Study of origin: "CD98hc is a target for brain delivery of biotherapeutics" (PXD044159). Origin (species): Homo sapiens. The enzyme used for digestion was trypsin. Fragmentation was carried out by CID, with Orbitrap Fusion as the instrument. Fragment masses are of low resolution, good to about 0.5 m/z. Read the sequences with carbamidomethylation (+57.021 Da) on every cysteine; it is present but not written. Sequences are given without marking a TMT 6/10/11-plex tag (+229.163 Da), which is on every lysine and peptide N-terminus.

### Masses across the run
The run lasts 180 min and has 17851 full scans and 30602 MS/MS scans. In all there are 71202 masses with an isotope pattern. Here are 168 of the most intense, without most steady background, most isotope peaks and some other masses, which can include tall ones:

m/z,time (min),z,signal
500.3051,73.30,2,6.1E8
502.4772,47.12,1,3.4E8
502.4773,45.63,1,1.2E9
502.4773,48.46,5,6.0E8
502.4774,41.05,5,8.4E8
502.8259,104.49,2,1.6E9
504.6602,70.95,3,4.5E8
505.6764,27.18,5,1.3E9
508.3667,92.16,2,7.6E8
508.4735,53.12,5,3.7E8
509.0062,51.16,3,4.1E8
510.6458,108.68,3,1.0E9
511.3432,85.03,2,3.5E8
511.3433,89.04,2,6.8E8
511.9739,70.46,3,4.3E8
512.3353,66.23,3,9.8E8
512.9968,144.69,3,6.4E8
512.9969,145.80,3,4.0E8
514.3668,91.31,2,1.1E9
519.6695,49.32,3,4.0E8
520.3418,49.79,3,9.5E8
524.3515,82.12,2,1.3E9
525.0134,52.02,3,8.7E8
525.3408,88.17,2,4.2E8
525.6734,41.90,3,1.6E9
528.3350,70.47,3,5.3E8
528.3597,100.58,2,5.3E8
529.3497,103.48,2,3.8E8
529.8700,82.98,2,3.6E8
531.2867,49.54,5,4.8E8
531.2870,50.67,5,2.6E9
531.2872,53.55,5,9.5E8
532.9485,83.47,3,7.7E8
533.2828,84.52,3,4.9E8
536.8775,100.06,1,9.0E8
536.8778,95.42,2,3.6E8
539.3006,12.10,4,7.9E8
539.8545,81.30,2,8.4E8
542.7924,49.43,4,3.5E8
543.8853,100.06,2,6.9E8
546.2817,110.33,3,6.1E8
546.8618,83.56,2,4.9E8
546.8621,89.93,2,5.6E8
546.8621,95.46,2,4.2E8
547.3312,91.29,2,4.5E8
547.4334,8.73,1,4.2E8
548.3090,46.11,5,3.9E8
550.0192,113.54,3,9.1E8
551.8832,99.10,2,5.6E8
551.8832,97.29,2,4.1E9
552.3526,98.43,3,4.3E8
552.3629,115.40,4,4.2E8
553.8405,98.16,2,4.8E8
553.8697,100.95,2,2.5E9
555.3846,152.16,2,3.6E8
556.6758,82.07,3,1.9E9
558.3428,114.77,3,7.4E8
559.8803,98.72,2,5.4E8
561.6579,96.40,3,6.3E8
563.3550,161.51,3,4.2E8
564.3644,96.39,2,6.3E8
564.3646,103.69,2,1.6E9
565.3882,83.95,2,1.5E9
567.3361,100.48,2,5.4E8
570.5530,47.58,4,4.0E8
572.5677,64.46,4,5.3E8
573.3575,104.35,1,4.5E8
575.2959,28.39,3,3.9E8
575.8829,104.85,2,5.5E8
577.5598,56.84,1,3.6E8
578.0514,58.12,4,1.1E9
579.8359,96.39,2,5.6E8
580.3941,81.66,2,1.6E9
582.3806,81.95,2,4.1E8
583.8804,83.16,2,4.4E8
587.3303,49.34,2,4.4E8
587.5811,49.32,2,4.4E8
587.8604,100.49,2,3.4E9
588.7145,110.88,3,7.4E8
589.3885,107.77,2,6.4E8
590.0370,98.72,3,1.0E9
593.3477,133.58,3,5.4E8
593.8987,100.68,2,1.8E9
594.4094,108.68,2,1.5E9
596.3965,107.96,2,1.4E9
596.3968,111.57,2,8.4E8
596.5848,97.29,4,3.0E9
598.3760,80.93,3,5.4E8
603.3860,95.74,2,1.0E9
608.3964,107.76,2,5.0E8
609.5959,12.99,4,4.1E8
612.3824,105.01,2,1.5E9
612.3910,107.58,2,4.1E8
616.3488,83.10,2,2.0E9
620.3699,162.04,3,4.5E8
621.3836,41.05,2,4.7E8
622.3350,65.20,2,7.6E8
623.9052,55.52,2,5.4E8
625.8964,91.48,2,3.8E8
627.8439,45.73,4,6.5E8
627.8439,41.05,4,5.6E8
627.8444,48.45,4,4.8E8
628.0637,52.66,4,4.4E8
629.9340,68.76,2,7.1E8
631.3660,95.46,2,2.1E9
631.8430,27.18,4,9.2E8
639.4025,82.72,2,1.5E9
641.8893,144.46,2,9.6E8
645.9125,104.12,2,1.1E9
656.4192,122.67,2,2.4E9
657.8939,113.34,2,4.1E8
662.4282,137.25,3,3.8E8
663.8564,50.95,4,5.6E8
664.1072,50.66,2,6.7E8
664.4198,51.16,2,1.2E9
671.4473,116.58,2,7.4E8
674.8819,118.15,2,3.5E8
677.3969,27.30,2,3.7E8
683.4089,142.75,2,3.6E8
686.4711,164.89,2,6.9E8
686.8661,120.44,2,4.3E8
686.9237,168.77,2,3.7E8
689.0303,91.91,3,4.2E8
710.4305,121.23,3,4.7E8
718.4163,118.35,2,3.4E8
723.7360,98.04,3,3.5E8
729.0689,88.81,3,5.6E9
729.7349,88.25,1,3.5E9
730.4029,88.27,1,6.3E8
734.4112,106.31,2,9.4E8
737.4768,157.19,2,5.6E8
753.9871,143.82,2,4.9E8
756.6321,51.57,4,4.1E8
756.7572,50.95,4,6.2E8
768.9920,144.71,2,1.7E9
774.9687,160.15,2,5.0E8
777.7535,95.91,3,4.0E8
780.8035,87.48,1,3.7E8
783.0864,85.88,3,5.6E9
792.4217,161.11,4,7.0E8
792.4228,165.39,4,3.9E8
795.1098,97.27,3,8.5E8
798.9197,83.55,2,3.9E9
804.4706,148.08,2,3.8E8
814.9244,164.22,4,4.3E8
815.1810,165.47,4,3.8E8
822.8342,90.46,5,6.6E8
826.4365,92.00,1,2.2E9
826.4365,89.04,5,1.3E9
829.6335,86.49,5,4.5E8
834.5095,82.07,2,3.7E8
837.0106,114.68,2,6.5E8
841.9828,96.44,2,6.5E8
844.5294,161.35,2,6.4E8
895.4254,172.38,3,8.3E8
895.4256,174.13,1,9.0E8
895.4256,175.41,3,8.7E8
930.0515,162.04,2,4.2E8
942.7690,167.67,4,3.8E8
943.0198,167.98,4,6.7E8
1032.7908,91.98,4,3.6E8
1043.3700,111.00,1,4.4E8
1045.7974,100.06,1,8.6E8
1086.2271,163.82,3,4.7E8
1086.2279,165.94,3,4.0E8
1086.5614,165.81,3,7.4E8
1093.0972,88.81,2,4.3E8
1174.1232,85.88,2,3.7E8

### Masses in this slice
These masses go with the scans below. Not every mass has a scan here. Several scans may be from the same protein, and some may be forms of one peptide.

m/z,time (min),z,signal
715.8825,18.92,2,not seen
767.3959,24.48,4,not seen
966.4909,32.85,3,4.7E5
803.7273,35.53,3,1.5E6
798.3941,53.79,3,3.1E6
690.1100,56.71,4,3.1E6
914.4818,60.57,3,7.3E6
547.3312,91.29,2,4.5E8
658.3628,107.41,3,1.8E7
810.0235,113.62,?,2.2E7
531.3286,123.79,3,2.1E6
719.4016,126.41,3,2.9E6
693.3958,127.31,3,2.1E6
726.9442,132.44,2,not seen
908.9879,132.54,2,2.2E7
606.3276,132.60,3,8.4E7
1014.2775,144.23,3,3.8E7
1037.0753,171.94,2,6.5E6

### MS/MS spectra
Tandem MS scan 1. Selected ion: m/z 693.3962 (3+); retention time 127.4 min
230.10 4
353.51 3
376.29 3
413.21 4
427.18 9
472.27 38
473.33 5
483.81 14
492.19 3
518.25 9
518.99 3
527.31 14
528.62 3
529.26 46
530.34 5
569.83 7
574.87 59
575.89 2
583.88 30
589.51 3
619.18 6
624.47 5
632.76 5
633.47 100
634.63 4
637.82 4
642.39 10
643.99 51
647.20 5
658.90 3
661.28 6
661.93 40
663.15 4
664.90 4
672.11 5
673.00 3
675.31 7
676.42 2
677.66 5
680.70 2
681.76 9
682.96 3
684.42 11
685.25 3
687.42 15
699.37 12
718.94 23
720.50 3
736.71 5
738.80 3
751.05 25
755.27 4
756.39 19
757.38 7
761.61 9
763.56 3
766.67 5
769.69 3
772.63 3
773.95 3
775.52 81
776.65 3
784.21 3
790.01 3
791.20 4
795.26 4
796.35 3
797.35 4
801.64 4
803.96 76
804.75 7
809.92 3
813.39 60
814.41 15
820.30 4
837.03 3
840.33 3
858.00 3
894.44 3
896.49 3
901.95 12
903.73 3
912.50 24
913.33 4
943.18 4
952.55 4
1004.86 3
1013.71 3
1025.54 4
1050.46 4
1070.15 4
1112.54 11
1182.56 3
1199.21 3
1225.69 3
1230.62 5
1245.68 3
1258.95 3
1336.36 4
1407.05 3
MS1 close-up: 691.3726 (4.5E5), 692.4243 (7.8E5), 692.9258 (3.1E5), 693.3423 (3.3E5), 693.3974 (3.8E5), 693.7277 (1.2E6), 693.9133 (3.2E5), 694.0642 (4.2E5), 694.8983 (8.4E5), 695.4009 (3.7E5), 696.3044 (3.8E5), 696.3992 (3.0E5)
Fragment annotation:
* 427.18 = b6++
* 472.27 = y4
* 473.33 = y4 M+1
* 483.81 = b7++
* 518.25 = b3-NH3 or b8-H2O++
* 527.31 = b8++
* 529.26 = y5
* 530.34 = y5 M+1
* 574.87 = b9-H2O++
* 583.88 = b9++
* 633.47 = b10++
* 642.39 = y6
* 661.93 = b11++
* 681.76 = b12-H2O++ or b12-NH3++
* 699.37 = y7
* 718.94 = b13++
* 756.39 = y8
* 757.38 = y8 M+1
* 775.52 = b14++
* 803.96 = b15++
* 813.39 = y9
* 814.41 = y9 M+1
* 901.95 = b17++
* 912.50 = y10
* 913.33 = y10 M+1
* 952.55 = b18++
* 1025.54 = y11
* 1112.54 = y12
* 1225.69 = y13
Peptide matches:
#1 APHNGFLSLVGGGLGPVTR | 0.99

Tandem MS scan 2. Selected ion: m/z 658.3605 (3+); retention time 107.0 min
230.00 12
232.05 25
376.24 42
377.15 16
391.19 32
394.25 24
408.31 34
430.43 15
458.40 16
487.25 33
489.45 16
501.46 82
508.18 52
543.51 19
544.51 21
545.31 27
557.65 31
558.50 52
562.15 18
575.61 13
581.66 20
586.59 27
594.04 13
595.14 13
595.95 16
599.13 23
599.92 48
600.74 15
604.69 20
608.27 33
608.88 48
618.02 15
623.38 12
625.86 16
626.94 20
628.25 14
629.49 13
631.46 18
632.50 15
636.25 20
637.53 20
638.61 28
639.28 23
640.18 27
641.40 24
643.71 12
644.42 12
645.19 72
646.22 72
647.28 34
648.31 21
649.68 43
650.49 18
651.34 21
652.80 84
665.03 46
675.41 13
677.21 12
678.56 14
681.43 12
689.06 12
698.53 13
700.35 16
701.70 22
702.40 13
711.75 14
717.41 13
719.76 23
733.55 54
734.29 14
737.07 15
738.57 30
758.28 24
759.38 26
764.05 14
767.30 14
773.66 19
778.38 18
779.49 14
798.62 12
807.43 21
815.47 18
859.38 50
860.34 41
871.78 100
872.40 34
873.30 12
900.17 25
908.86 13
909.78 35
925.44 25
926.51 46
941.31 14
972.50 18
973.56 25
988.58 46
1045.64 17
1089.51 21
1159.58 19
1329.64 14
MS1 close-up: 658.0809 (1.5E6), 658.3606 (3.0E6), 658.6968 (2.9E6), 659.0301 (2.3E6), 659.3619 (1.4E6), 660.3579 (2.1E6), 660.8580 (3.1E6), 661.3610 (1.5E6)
Fragment annotation:
* 232.05 = y2
* 408.31 = b5++
* 430.43 = y7++
* 487.25 = y8++
* 501.46 = b6++
* 508.18 = y4
* 557.65 = b7++
* 608.27 = b8++
* 628.25 = y5-NH3
* 645.19 = y5
* 651.34 = b4-NH3
* 665.03 = b9++
* 733.55 = b10++
* 758.28 = y6
* 815.47 = b5
* 859.38 = y7
* 871.78 = b12++
* 900.17 = b13++
* 972.50 = y8
Peptide matches:
#1 RGQPFWLTLHFEGR | 0.99

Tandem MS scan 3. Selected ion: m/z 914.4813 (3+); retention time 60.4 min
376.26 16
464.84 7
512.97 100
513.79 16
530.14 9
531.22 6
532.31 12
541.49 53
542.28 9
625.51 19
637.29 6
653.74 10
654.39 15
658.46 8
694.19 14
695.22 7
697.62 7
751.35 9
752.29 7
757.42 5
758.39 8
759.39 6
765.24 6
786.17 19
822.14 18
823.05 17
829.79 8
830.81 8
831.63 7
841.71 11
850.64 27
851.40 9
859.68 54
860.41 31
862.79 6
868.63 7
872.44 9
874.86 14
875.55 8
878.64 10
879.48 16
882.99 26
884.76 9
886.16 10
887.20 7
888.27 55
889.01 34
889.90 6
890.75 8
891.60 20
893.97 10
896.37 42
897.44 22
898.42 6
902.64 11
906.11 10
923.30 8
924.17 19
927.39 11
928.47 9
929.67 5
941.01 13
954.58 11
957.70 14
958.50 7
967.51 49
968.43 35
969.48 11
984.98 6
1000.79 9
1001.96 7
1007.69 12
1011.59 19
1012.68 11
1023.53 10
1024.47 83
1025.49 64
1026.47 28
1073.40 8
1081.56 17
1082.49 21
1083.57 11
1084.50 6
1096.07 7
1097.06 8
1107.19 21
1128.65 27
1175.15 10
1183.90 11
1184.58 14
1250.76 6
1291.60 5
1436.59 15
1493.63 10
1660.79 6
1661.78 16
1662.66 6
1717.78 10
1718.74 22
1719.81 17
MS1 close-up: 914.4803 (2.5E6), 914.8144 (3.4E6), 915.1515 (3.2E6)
Fragment annotation:
* 376.26 = y1
* 512.97 = y8++ or b10++
* 530.14 = b4
* 532.31 = y3
* 541.49 = y9++
* 625.51 = y11++
* 637.29 = b13-H2O++
* 697.62 = y13++
* 757.42 = y5
* 850.64 = b19-H2O++ or y17-H2O++
* 859.68 = y17++ or b19++
* 888.27 = y18++
* 896.37 = b8
* 897.44 = b8 M+1
* 923.30 = y19++
* 927.39 = y7
* 967.51 = b9
* 968.43 = b9 M+1
* 1024.47 = y8 or b10
* 1081.56 = y9
* 1183.90 = b26++
* 1291.60 = b13
* 1660.79 = b18
* 1717.78 = b19 or y17
Peptide matches:
#1 GEGGPP[+15.9949]GVAGPP[+15.9949]GGSGPAGPP[+15.9949]GPQGVK | 0.60

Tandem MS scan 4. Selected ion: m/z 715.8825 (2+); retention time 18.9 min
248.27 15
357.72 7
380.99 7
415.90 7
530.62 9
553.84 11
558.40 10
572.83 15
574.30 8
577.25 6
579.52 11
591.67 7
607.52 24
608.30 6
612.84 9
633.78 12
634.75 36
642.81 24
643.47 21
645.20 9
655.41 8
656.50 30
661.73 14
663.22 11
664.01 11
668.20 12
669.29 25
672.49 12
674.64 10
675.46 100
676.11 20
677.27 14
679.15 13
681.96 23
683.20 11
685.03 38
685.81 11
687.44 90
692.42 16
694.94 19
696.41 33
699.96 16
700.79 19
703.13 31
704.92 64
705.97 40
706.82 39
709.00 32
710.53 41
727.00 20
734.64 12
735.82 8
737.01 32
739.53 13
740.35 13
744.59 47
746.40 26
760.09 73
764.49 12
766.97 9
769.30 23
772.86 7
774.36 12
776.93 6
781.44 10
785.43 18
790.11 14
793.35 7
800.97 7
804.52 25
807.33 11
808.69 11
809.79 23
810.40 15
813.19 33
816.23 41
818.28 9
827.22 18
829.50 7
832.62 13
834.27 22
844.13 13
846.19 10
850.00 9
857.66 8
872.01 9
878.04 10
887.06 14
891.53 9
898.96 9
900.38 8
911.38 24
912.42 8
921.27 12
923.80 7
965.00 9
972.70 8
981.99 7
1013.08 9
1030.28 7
Fragment annotation: none
Peptide matches: no confident match

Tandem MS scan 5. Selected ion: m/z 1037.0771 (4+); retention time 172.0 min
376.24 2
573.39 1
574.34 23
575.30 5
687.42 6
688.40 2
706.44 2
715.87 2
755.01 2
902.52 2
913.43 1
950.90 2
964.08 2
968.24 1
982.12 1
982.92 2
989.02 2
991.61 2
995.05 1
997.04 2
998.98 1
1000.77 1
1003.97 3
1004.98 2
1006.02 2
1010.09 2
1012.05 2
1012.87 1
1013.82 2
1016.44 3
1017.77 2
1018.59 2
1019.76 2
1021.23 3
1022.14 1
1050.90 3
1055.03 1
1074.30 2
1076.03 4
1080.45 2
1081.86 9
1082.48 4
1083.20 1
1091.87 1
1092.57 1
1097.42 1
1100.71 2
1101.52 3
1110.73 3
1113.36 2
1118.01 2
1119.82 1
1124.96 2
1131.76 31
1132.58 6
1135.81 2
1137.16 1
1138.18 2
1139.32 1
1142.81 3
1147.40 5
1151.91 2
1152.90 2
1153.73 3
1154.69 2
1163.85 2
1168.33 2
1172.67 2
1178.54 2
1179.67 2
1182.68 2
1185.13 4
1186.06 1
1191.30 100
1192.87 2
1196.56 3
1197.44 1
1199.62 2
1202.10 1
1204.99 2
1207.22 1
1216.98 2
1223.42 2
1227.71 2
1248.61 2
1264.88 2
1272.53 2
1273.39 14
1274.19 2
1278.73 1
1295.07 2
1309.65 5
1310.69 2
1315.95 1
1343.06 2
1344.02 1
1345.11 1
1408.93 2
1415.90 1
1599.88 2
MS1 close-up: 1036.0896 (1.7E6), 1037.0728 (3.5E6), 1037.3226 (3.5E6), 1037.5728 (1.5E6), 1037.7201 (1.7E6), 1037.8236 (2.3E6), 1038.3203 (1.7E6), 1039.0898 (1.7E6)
Fragment annotation:
* 574.34 = y3
* 575.30 = y3 M+1
* 687.42 = y4
* 688.40 = y4 M+1
* 706.44 = b10++
* 755.01 = b11++
* 902.52 = y6
* 1081.86 = b19++
* 1131.76 = b20++
* 1153.73 = y21-H2O++
* 1191.30 = y22++
* 1273.39 = b23++
Peptide matches:
#1 AGSKPPSCPAPGPTGAASIVPSVPGMALDLSQIPTK with an M+1 precursor | 0.90

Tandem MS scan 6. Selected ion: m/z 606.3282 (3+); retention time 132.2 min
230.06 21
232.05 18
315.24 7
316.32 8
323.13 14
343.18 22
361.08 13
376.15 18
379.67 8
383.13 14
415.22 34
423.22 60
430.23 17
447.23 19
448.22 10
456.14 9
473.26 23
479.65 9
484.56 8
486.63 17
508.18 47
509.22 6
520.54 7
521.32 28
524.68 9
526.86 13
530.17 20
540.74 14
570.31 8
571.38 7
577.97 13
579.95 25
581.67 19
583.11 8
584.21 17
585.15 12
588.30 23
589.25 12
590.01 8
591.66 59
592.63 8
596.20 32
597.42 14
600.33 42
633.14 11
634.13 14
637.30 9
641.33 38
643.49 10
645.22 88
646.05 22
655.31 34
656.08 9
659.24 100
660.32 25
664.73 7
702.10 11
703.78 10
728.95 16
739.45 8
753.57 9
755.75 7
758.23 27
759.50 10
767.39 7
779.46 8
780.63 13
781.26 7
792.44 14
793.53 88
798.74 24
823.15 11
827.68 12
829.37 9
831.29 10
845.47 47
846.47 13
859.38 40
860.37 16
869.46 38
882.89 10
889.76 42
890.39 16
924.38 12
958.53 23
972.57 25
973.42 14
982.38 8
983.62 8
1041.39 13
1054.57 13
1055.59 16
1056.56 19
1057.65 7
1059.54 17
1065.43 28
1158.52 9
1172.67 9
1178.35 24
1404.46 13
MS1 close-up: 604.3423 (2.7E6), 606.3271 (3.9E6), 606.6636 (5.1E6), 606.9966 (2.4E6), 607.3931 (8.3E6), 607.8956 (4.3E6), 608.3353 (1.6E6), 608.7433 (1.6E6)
Relative to scan 2, the neutral mass is about 156.10 Da lighter. Shared peaks include that scan's y2, y4, y5, y7, y7++ and y8. Shifted by that mass, divided by the ion's charge: scan 2's b5 to 659.24 (b4 here), b6++ to 423.22 (b5++ here), b7++ to 479.65 (b6++ here), b8++ to 530.17 (b7++ here), b10++ to 655.31 (b9++ here).
Fragment annotation:
* 232.05 = y2
* 323.13 = y5++
* 361.08 = y3
* 379.67 = y6++
* 415.22 = b2
* 423.22 = b5++
* 430.23 = y7++
* 479.65 = b6++
* 486.63 = y8++
* 508.18 = y4
* 509.22 = y4 M+1
* 530.17 = b7++
* 577.97 = b8-H2O++
* 579.95 = y9++
* 600.33 = parent-H2O+++
* 641.33 = b4-H2O
* 645.22 = y5
* 646.05 = y5 M+1
* 655.31 = b9++
* 659.24 = b4
* 660.32 = b4 M+1
* 702.10 = y11++
* 728.95 = b10++
* 793.53 = b11++
* 845.47 = b5
* 846.47 = b5 M+1
* 859.38 = y7
* 860.37 = y7 M+1
* 958.53 = b6
* 972.57 = y8
* 973.42 = y8 M+1
* 1059.54 = b7
* 1158.52 = y9
* 1172.67 = b8
Peptide matches:
#1 GQPFWLTLHFEGR | 0.99

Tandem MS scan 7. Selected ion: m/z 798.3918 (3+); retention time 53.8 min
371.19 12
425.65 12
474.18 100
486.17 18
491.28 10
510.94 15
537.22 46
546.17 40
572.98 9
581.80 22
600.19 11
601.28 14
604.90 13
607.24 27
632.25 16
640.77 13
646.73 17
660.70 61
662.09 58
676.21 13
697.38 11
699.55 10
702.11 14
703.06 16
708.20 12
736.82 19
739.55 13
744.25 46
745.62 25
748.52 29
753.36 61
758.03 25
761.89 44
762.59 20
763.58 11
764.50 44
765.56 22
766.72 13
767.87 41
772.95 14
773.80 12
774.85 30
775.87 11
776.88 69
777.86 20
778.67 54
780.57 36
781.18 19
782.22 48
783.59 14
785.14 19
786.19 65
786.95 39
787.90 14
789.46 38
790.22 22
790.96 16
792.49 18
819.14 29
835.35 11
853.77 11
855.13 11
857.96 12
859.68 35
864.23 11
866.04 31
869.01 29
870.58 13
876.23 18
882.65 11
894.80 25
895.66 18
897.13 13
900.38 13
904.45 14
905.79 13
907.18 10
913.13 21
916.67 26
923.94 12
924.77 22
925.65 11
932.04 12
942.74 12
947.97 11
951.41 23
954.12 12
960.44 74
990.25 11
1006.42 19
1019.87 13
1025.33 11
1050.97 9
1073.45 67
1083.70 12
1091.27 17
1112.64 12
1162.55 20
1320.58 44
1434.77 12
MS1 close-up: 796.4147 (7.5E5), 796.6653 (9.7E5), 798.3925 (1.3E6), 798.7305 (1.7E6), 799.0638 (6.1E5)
Fragment annotation:
* 474.18 = y4
* 486.17 = b4
* 537.22 = y10++
* 581.80 = b12++
* 660.70 = b14++
* 662.09 = y6
* 753.36 = b7
* 792.49 = parent-H2O+++
* 905.79 = y19++
* 960.44 = y9
* 1073.45 = y10
* 1162.55 = b12
* 1320.58 = b14
Peptide matches:
#1 GAAGPP[+15.9949]GPP[+15.9949]GAAGTP[+15.9949]GLQGMP[+15.9949]GER | 0.65

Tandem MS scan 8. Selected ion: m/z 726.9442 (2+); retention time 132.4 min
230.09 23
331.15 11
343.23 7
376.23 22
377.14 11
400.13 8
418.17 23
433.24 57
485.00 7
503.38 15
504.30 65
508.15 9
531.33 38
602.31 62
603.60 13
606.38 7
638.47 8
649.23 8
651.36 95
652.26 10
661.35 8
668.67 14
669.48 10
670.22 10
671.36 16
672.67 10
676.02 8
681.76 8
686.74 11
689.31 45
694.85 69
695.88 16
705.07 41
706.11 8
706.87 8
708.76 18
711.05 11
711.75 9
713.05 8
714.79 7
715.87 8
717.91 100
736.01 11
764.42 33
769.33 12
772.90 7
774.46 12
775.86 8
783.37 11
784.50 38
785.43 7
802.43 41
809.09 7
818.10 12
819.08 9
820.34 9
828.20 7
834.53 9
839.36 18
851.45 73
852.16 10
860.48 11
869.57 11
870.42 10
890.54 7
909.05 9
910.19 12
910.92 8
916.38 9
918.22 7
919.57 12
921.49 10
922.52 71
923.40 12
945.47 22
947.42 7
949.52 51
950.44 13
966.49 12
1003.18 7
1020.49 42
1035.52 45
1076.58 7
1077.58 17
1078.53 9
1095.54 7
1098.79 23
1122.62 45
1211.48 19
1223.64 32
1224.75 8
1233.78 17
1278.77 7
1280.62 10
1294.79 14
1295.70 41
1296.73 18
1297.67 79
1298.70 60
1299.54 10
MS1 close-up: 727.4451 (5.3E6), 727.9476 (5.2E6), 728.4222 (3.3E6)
Fragment annotation:
* 331.15 = b1
* 376.23 = y1
* 400.13 = b2-H2O
* 418.17 = b2
* 433.24 = y2
* 503.38 = a3
* 504.30 = y3
* 531.33 = b3
* 602.31 = b4
* 651.36 = y4
* 652.26 = y4 M+1
* 661.35 = a5
* 671.36 = b5-H2O
* 689.31 = b5
* 717.91 = parent-H2O++
* 764.42 = y5
* 774.46 = a6
* 802.43 = b6
* 851.45 = y6
* 921.49 = a7
* 922.52 = y7
* 923.40 = y7 M+1
* 949.52 = b7
* 950.44 = b7 M+1
* 1020.49 = b8
* 1035.52 = y8
* 1077.58 = b9
* 1078.53 = b9 M+1
* 1122.62 = y9
Peptide matches:
#1 TSLASLFAGK | 0.99

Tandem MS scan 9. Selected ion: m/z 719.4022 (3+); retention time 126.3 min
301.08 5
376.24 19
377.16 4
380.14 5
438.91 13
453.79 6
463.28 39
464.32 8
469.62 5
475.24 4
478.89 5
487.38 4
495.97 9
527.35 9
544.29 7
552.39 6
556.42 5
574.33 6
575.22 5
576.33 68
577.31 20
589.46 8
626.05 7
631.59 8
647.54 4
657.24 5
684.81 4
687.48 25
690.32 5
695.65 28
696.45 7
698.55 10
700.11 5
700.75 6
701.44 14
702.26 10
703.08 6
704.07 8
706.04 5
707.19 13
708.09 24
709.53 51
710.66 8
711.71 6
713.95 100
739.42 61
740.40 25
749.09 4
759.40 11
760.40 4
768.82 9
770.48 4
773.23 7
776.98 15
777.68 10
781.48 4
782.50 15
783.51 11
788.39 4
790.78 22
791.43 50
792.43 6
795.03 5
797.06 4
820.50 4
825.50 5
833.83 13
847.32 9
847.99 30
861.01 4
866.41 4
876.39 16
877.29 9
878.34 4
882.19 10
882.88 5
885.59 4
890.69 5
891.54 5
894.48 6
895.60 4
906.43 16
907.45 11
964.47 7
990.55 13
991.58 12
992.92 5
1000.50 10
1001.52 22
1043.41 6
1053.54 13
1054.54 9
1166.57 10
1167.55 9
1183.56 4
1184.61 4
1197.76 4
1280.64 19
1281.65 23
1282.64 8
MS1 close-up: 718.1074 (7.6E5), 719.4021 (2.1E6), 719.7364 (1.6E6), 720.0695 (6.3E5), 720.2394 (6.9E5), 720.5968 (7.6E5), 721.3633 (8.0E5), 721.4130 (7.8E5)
Fragment annotation:
* 376.24 = y1
* 377.16 = y1 M+1
* 438.91 = y5++
* 453.79 = b7++
* 463.28 = y2
* 464.32 = y2 M+1
* 475.24 = b3
* 495.97 = y6++
* 527.35 = b8++
* 552.39 = y7++
* 574.33 = b4
* 576.33 = y3
* 577.31 = y3 M+1
* 709.53 = b11++
* 739.42 = y4
* 740.40 = y4 M+1
* 759.40 = b6
* 760.40 = b6 M+1
* 790.78 = b12++
* 847.32 = b13++
* 876.39 = y5
* 877.29 = y5 M+1
* 906.43 = b7
* 907.45 = b7 M+1
* 990.55 = y6
* 1053.54 = b8
* 1054.54 = b8 M+1
* 1166.57 = b9
* 1167.55 = b9 M+1
* 1280.64 = b10
Peptide matches:
#1 SASVQGFFLNHYLSK | 0.99

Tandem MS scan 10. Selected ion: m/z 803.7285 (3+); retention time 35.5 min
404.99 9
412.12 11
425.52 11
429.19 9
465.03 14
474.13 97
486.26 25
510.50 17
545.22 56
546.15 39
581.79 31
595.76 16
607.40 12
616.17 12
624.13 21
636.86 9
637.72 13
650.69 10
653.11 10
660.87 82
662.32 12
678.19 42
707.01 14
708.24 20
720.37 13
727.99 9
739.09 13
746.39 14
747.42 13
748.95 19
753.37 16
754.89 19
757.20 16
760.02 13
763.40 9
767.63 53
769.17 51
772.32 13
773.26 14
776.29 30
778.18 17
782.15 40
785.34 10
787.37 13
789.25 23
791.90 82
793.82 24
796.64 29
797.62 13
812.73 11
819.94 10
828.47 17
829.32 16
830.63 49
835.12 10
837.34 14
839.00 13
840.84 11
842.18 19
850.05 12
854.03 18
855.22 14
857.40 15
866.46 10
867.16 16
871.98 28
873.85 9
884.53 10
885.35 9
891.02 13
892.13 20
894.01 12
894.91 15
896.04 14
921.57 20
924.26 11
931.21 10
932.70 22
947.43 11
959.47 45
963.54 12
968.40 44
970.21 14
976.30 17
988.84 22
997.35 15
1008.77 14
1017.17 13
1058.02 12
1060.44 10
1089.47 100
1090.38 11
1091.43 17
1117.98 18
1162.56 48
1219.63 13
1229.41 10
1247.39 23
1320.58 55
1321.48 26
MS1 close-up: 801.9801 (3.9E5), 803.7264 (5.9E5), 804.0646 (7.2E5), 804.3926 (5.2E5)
Fragment annotation:
* 429.19 = b3
* 474.13 = y4
* 486.26 = b4
* 545.22 = y10++
* 581.79 = b12++
* 624.13 = y12++
* 660.87 = b14++
* 678.19 = y6
* 753.37 = b7
* 789.25 = y7-NH3
* 857.40 = y18++ or b18-H2O++
* 866.46 = b18++
* 894.91 = b19++
* 959.47 = b20-H2O++
* 968.40 = b20++
* 976.30 = y9
* 1089.47 = y10
* 1090.38 = y10 M+1
* 1091.43 = b11
* 1117.98 = b23++
* 1162.56 = b12
* 1219.63 = b13
* 1320.58 = b14
* 1321.48 = b14 M+1
Peptide matches:
#1 GAAGPP[+15.9949]GPP[+15.9949]GAAGTP[+15.9949]GLQGM[+15.9949]P[+15.9949]GER | 0.60
#2 GAAGPP[+15.9949]GP[+15.9949]PGAAGTP[+15.9949]GLQGM[+15.9949]P[+15.9949]GER | 0.05

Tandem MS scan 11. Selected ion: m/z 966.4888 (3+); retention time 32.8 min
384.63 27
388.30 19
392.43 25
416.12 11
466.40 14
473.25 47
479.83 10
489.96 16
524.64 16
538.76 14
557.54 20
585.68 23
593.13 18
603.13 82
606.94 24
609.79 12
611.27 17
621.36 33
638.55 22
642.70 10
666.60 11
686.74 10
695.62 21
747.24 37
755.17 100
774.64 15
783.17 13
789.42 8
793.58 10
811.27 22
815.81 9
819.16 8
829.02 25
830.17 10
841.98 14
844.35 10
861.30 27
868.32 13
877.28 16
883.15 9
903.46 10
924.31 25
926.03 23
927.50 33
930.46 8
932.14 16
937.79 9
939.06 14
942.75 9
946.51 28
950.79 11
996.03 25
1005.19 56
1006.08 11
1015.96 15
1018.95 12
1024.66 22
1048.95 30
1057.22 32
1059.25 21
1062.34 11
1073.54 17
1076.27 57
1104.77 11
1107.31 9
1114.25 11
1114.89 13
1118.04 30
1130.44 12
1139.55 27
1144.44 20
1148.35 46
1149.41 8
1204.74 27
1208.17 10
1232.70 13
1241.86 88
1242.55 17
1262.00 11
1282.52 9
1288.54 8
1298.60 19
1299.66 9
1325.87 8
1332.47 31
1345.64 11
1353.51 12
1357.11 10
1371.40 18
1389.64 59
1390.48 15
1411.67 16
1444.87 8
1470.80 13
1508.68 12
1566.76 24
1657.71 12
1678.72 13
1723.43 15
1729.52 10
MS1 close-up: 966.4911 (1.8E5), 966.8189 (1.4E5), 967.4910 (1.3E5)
Fragment annotation:
* 416.12 = b2 or y2-NH3
* 489.96 = y3
* 538.76 = b9++
* 603.13 = y4
* 621.36 = y11++
* 747.24 = y6
* 755.17 = y14++
* 783.17 = y15++ or a6
* 811.27 = b6
* 829.02 = b16++
* 861.30 = y7
* 868.32 = b7
* 877.28 = b17++
* 883.15 = y17++
* 1005.19 = b8
* 1006.08 = b8 M+1
* 1018.95 = b20++
* 1059.25 = b9-NH3
* 1076.27 = b9 or b21++
* 1144.44 = y10
* 1148.35 = b23++
* 1204.74 = b24++
* 1241.86 = y25++
* 1298.60 = y12
* 1299.66 = y12 M+1
* 1332.47 = b12
* 1389.64 = b13
* 1390.48 = b13 M+1
* 1411.67 = y13
* 1508.68 = y14
Peptide matches:
#1 GEP[+15.9949]GPQGHAGAQGPP[+15.9949]GPP[+15.9949]GINGSP[+15.9949]GGK | 0.70

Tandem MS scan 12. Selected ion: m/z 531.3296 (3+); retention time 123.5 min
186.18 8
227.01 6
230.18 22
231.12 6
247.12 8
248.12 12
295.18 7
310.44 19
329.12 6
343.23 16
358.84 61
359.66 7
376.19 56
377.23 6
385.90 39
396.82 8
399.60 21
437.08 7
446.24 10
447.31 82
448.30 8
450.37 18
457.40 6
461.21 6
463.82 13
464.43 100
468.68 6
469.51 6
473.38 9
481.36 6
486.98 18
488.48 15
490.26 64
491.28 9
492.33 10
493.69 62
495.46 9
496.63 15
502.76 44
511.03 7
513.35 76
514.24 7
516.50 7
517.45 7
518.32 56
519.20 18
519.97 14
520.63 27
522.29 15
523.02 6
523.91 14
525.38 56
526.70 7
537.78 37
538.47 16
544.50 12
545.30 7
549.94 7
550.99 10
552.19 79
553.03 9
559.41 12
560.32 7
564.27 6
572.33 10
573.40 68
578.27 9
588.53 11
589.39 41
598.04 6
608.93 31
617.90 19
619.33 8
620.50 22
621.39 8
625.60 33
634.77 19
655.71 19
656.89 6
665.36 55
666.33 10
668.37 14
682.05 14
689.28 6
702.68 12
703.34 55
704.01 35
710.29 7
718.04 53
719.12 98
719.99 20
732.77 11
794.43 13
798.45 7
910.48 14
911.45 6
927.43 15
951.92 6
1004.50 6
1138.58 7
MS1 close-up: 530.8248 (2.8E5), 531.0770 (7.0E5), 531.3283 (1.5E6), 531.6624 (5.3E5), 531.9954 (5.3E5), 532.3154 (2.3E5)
Fragment annotation:
* 343.23 = b3++
* 376.19 = y1
* 377.23 = y1 M+1
* 399.60 = b4++
* 447.31 = y2
* 448.30 = y2 M+1
* 464.43 = b5++
* 518.32 = y3
* 519.20 = y3 M+1
* 525.38 = parent-H2O+++
* 537.78 = b6++
* 564.27 = b7-H2O++
* 572.33 = b2
* 573.40 = b7++
* 608.93 = b8++
* 665.36 = y4
* 666.33 = y4 M+1
* 668.37 = b3-NH3
* 794.43 = y5
* 798.45 = b4
* 910.48 = b5-NH3
* 911.45 = b5-NH3 M+1
* 927.43 = b5
Peptide matches:
#1 RWLLEFAAK | 0.99

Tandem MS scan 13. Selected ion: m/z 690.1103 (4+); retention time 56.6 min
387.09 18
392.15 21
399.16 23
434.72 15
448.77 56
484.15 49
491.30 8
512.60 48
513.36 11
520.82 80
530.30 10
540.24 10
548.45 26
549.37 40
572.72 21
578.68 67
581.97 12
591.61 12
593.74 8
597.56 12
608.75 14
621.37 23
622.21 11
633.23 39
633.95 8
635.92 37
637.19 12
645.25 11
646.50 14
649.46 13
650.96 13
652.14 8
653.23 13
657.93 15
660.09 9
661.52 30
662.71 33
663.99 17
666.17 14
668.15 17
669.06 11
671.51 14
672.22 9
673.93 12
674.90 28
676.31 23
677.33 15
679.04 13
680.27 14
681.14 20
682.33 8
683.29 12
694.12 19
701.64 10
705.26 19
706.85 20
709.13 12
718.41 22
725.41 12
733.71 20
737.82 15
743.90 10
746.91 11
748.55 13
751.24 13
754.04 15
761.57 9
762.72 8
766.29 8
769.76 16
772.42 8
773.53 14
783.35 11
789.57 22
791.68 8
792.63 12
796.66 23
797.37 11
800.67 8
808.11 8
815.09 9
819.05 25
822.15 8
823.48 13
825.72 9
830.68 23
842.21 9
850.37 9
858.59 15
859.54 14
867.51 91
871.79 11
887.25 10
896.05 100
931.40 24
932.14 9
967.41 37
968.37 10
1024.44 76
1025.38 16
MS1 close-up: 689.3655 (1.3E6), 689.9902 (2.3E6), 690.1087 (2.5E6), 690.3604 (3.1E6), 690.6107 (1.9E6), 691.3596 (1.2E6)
Fragment annotation: none
Peptide matches: not identified

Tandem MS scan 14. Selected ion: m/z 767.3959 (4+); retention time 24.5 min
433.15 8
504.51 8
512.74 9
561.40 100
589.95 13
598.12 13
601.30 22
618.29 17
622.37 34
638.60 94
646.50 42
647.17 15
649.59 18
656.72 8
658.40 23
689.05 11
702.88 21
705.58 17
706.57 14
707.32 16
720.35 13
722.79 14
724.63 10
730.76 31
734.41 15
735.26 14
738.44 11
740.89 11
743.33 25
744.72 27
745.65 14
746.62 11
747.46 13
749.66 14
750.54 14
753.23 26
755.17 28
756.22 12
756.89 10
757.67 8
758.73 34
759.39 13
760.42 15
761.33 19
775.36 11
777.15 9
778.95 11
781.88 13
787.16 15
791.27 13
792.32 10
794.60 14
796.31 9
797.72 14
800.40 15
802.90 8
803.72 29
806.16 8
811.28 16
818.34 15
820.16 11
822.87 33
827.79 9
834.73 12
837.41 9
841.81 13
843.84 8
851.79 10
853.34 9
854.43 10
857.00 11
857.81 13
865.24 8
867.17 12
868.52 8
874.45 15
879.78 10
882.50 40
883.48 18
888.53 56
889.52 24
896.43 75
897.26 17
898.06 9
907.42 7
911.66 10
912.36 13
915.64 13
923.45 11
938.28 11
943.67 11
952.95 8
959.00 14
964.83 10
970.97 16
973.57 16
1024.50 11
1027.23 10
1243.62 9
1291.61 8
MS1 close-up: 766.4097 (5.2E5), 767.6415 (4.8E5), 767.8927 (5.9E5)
Fragment annotation:
* 433.15 = y2
* 504.51 = y3
* 561.40 = y10++
* 601.30 = y4
* 622.37 = b11++
* 646.50 = y12++
* 658.40 = y5
* 743.33 = y14++ or b14++
* 820.16 = b16++
* 822.87 = b25+++
* 827.79 = y16++
* 854.43 = y7
* 888.53 = b17++
* 911.66 = y8
* 973.57 = b19++
* 1024.50 = y9
* 1243.62 = b11
* 1291.61 = y12
Peptide matches:
#1 GDRGENGSP[+15.9949]GAP[+15.9949]GAPGHP[+15.9949]GPP[+15.9949]GPVGPAGK | 0.50
#2 GDRGENGSP[+15.9949]GAPGAP[+15.9949]GHP[+15.9949]GPP[+15.9949]GPVGPAGK | 0.15
#3 GDRGENGSP[+15.9949]GAP[+15.9949]GAP[+15.9949]GHPGPP[+15.9949]GPVGPAGK | 0.05

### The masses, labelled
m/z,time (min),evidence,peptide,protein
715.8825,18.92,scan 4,unlabelled,-
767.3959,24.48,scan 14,GDRGENGSP[+15.9949]GAP[+15.9949]GAPGHP[+15.9949]GPP[+15.9949]GPVGPAGK (only a guess),"COL3A1, if the peptide is right"
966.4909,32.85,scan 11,GEP[+15.9949]GPQGHAGAQGPP[+15.9949]GPP[+15.9949]GINGSP[+15.9949]GGK (uncertain),"COL3A1, if the peptide is right"
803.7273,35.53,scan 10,GAAGPP[+15.9949]GPP[+15.9949]GAAGTP[+15.9949]GLQGM[+15.9949]P[+15.9949]GER (uncertain),"COL3A1, if the peptide is right"
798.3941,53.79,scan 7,GAAGPP[+15.9949]GPP[+15.9949]GAAGTP[+15.9949]GLQGMP[+15.9949]GER (uncertain),"COL3A1, if the peptide is right"
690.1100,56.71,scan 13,unlabelled,-
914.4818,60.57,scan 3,GEGGPP[+15.9949]GVAGPP[+15.9949]GGSGPAGPP[+15.9949]GPQGVK (uncertain),"COL3A1, if the peptide is right"
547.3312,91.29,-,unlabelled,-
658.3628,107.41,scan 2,RGQPFWLTLHFEGR,TGM2
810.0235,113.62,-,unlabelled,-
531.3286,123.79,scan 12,RWLLEFAAK,ACSL6
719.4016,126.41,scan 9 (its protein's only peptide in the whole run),SASVQGFFLNHYLSK,PTGR3 (rests on one peptide)
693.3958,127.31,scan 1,APHNGFLSLVGGGLGPVTR,CSPG4
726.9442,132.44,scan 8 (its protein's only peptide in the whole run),TSLASLFAGK,REM1 (rests on one peptide)
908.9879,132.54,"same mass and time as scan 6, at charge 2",GQPFWLTLHFEGR,TGM2
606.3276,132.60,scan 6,GQPFWLTLHFEGR,TGM2
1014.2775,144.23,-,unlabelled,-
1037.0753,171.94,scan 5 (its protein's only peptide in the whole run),AGSKPPSCPAPGPTGAASIVPSVPGMALDLSQIPTK with an M+1 precursor,OAS3 (rests on one peptide)

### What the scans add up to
- Scans 2 and 6: 2 peptides of Protein-glutamine gamma-glutamyltransferase 2 (TGM2, P21980). These scans cover residues 35-48 of its 687 residues.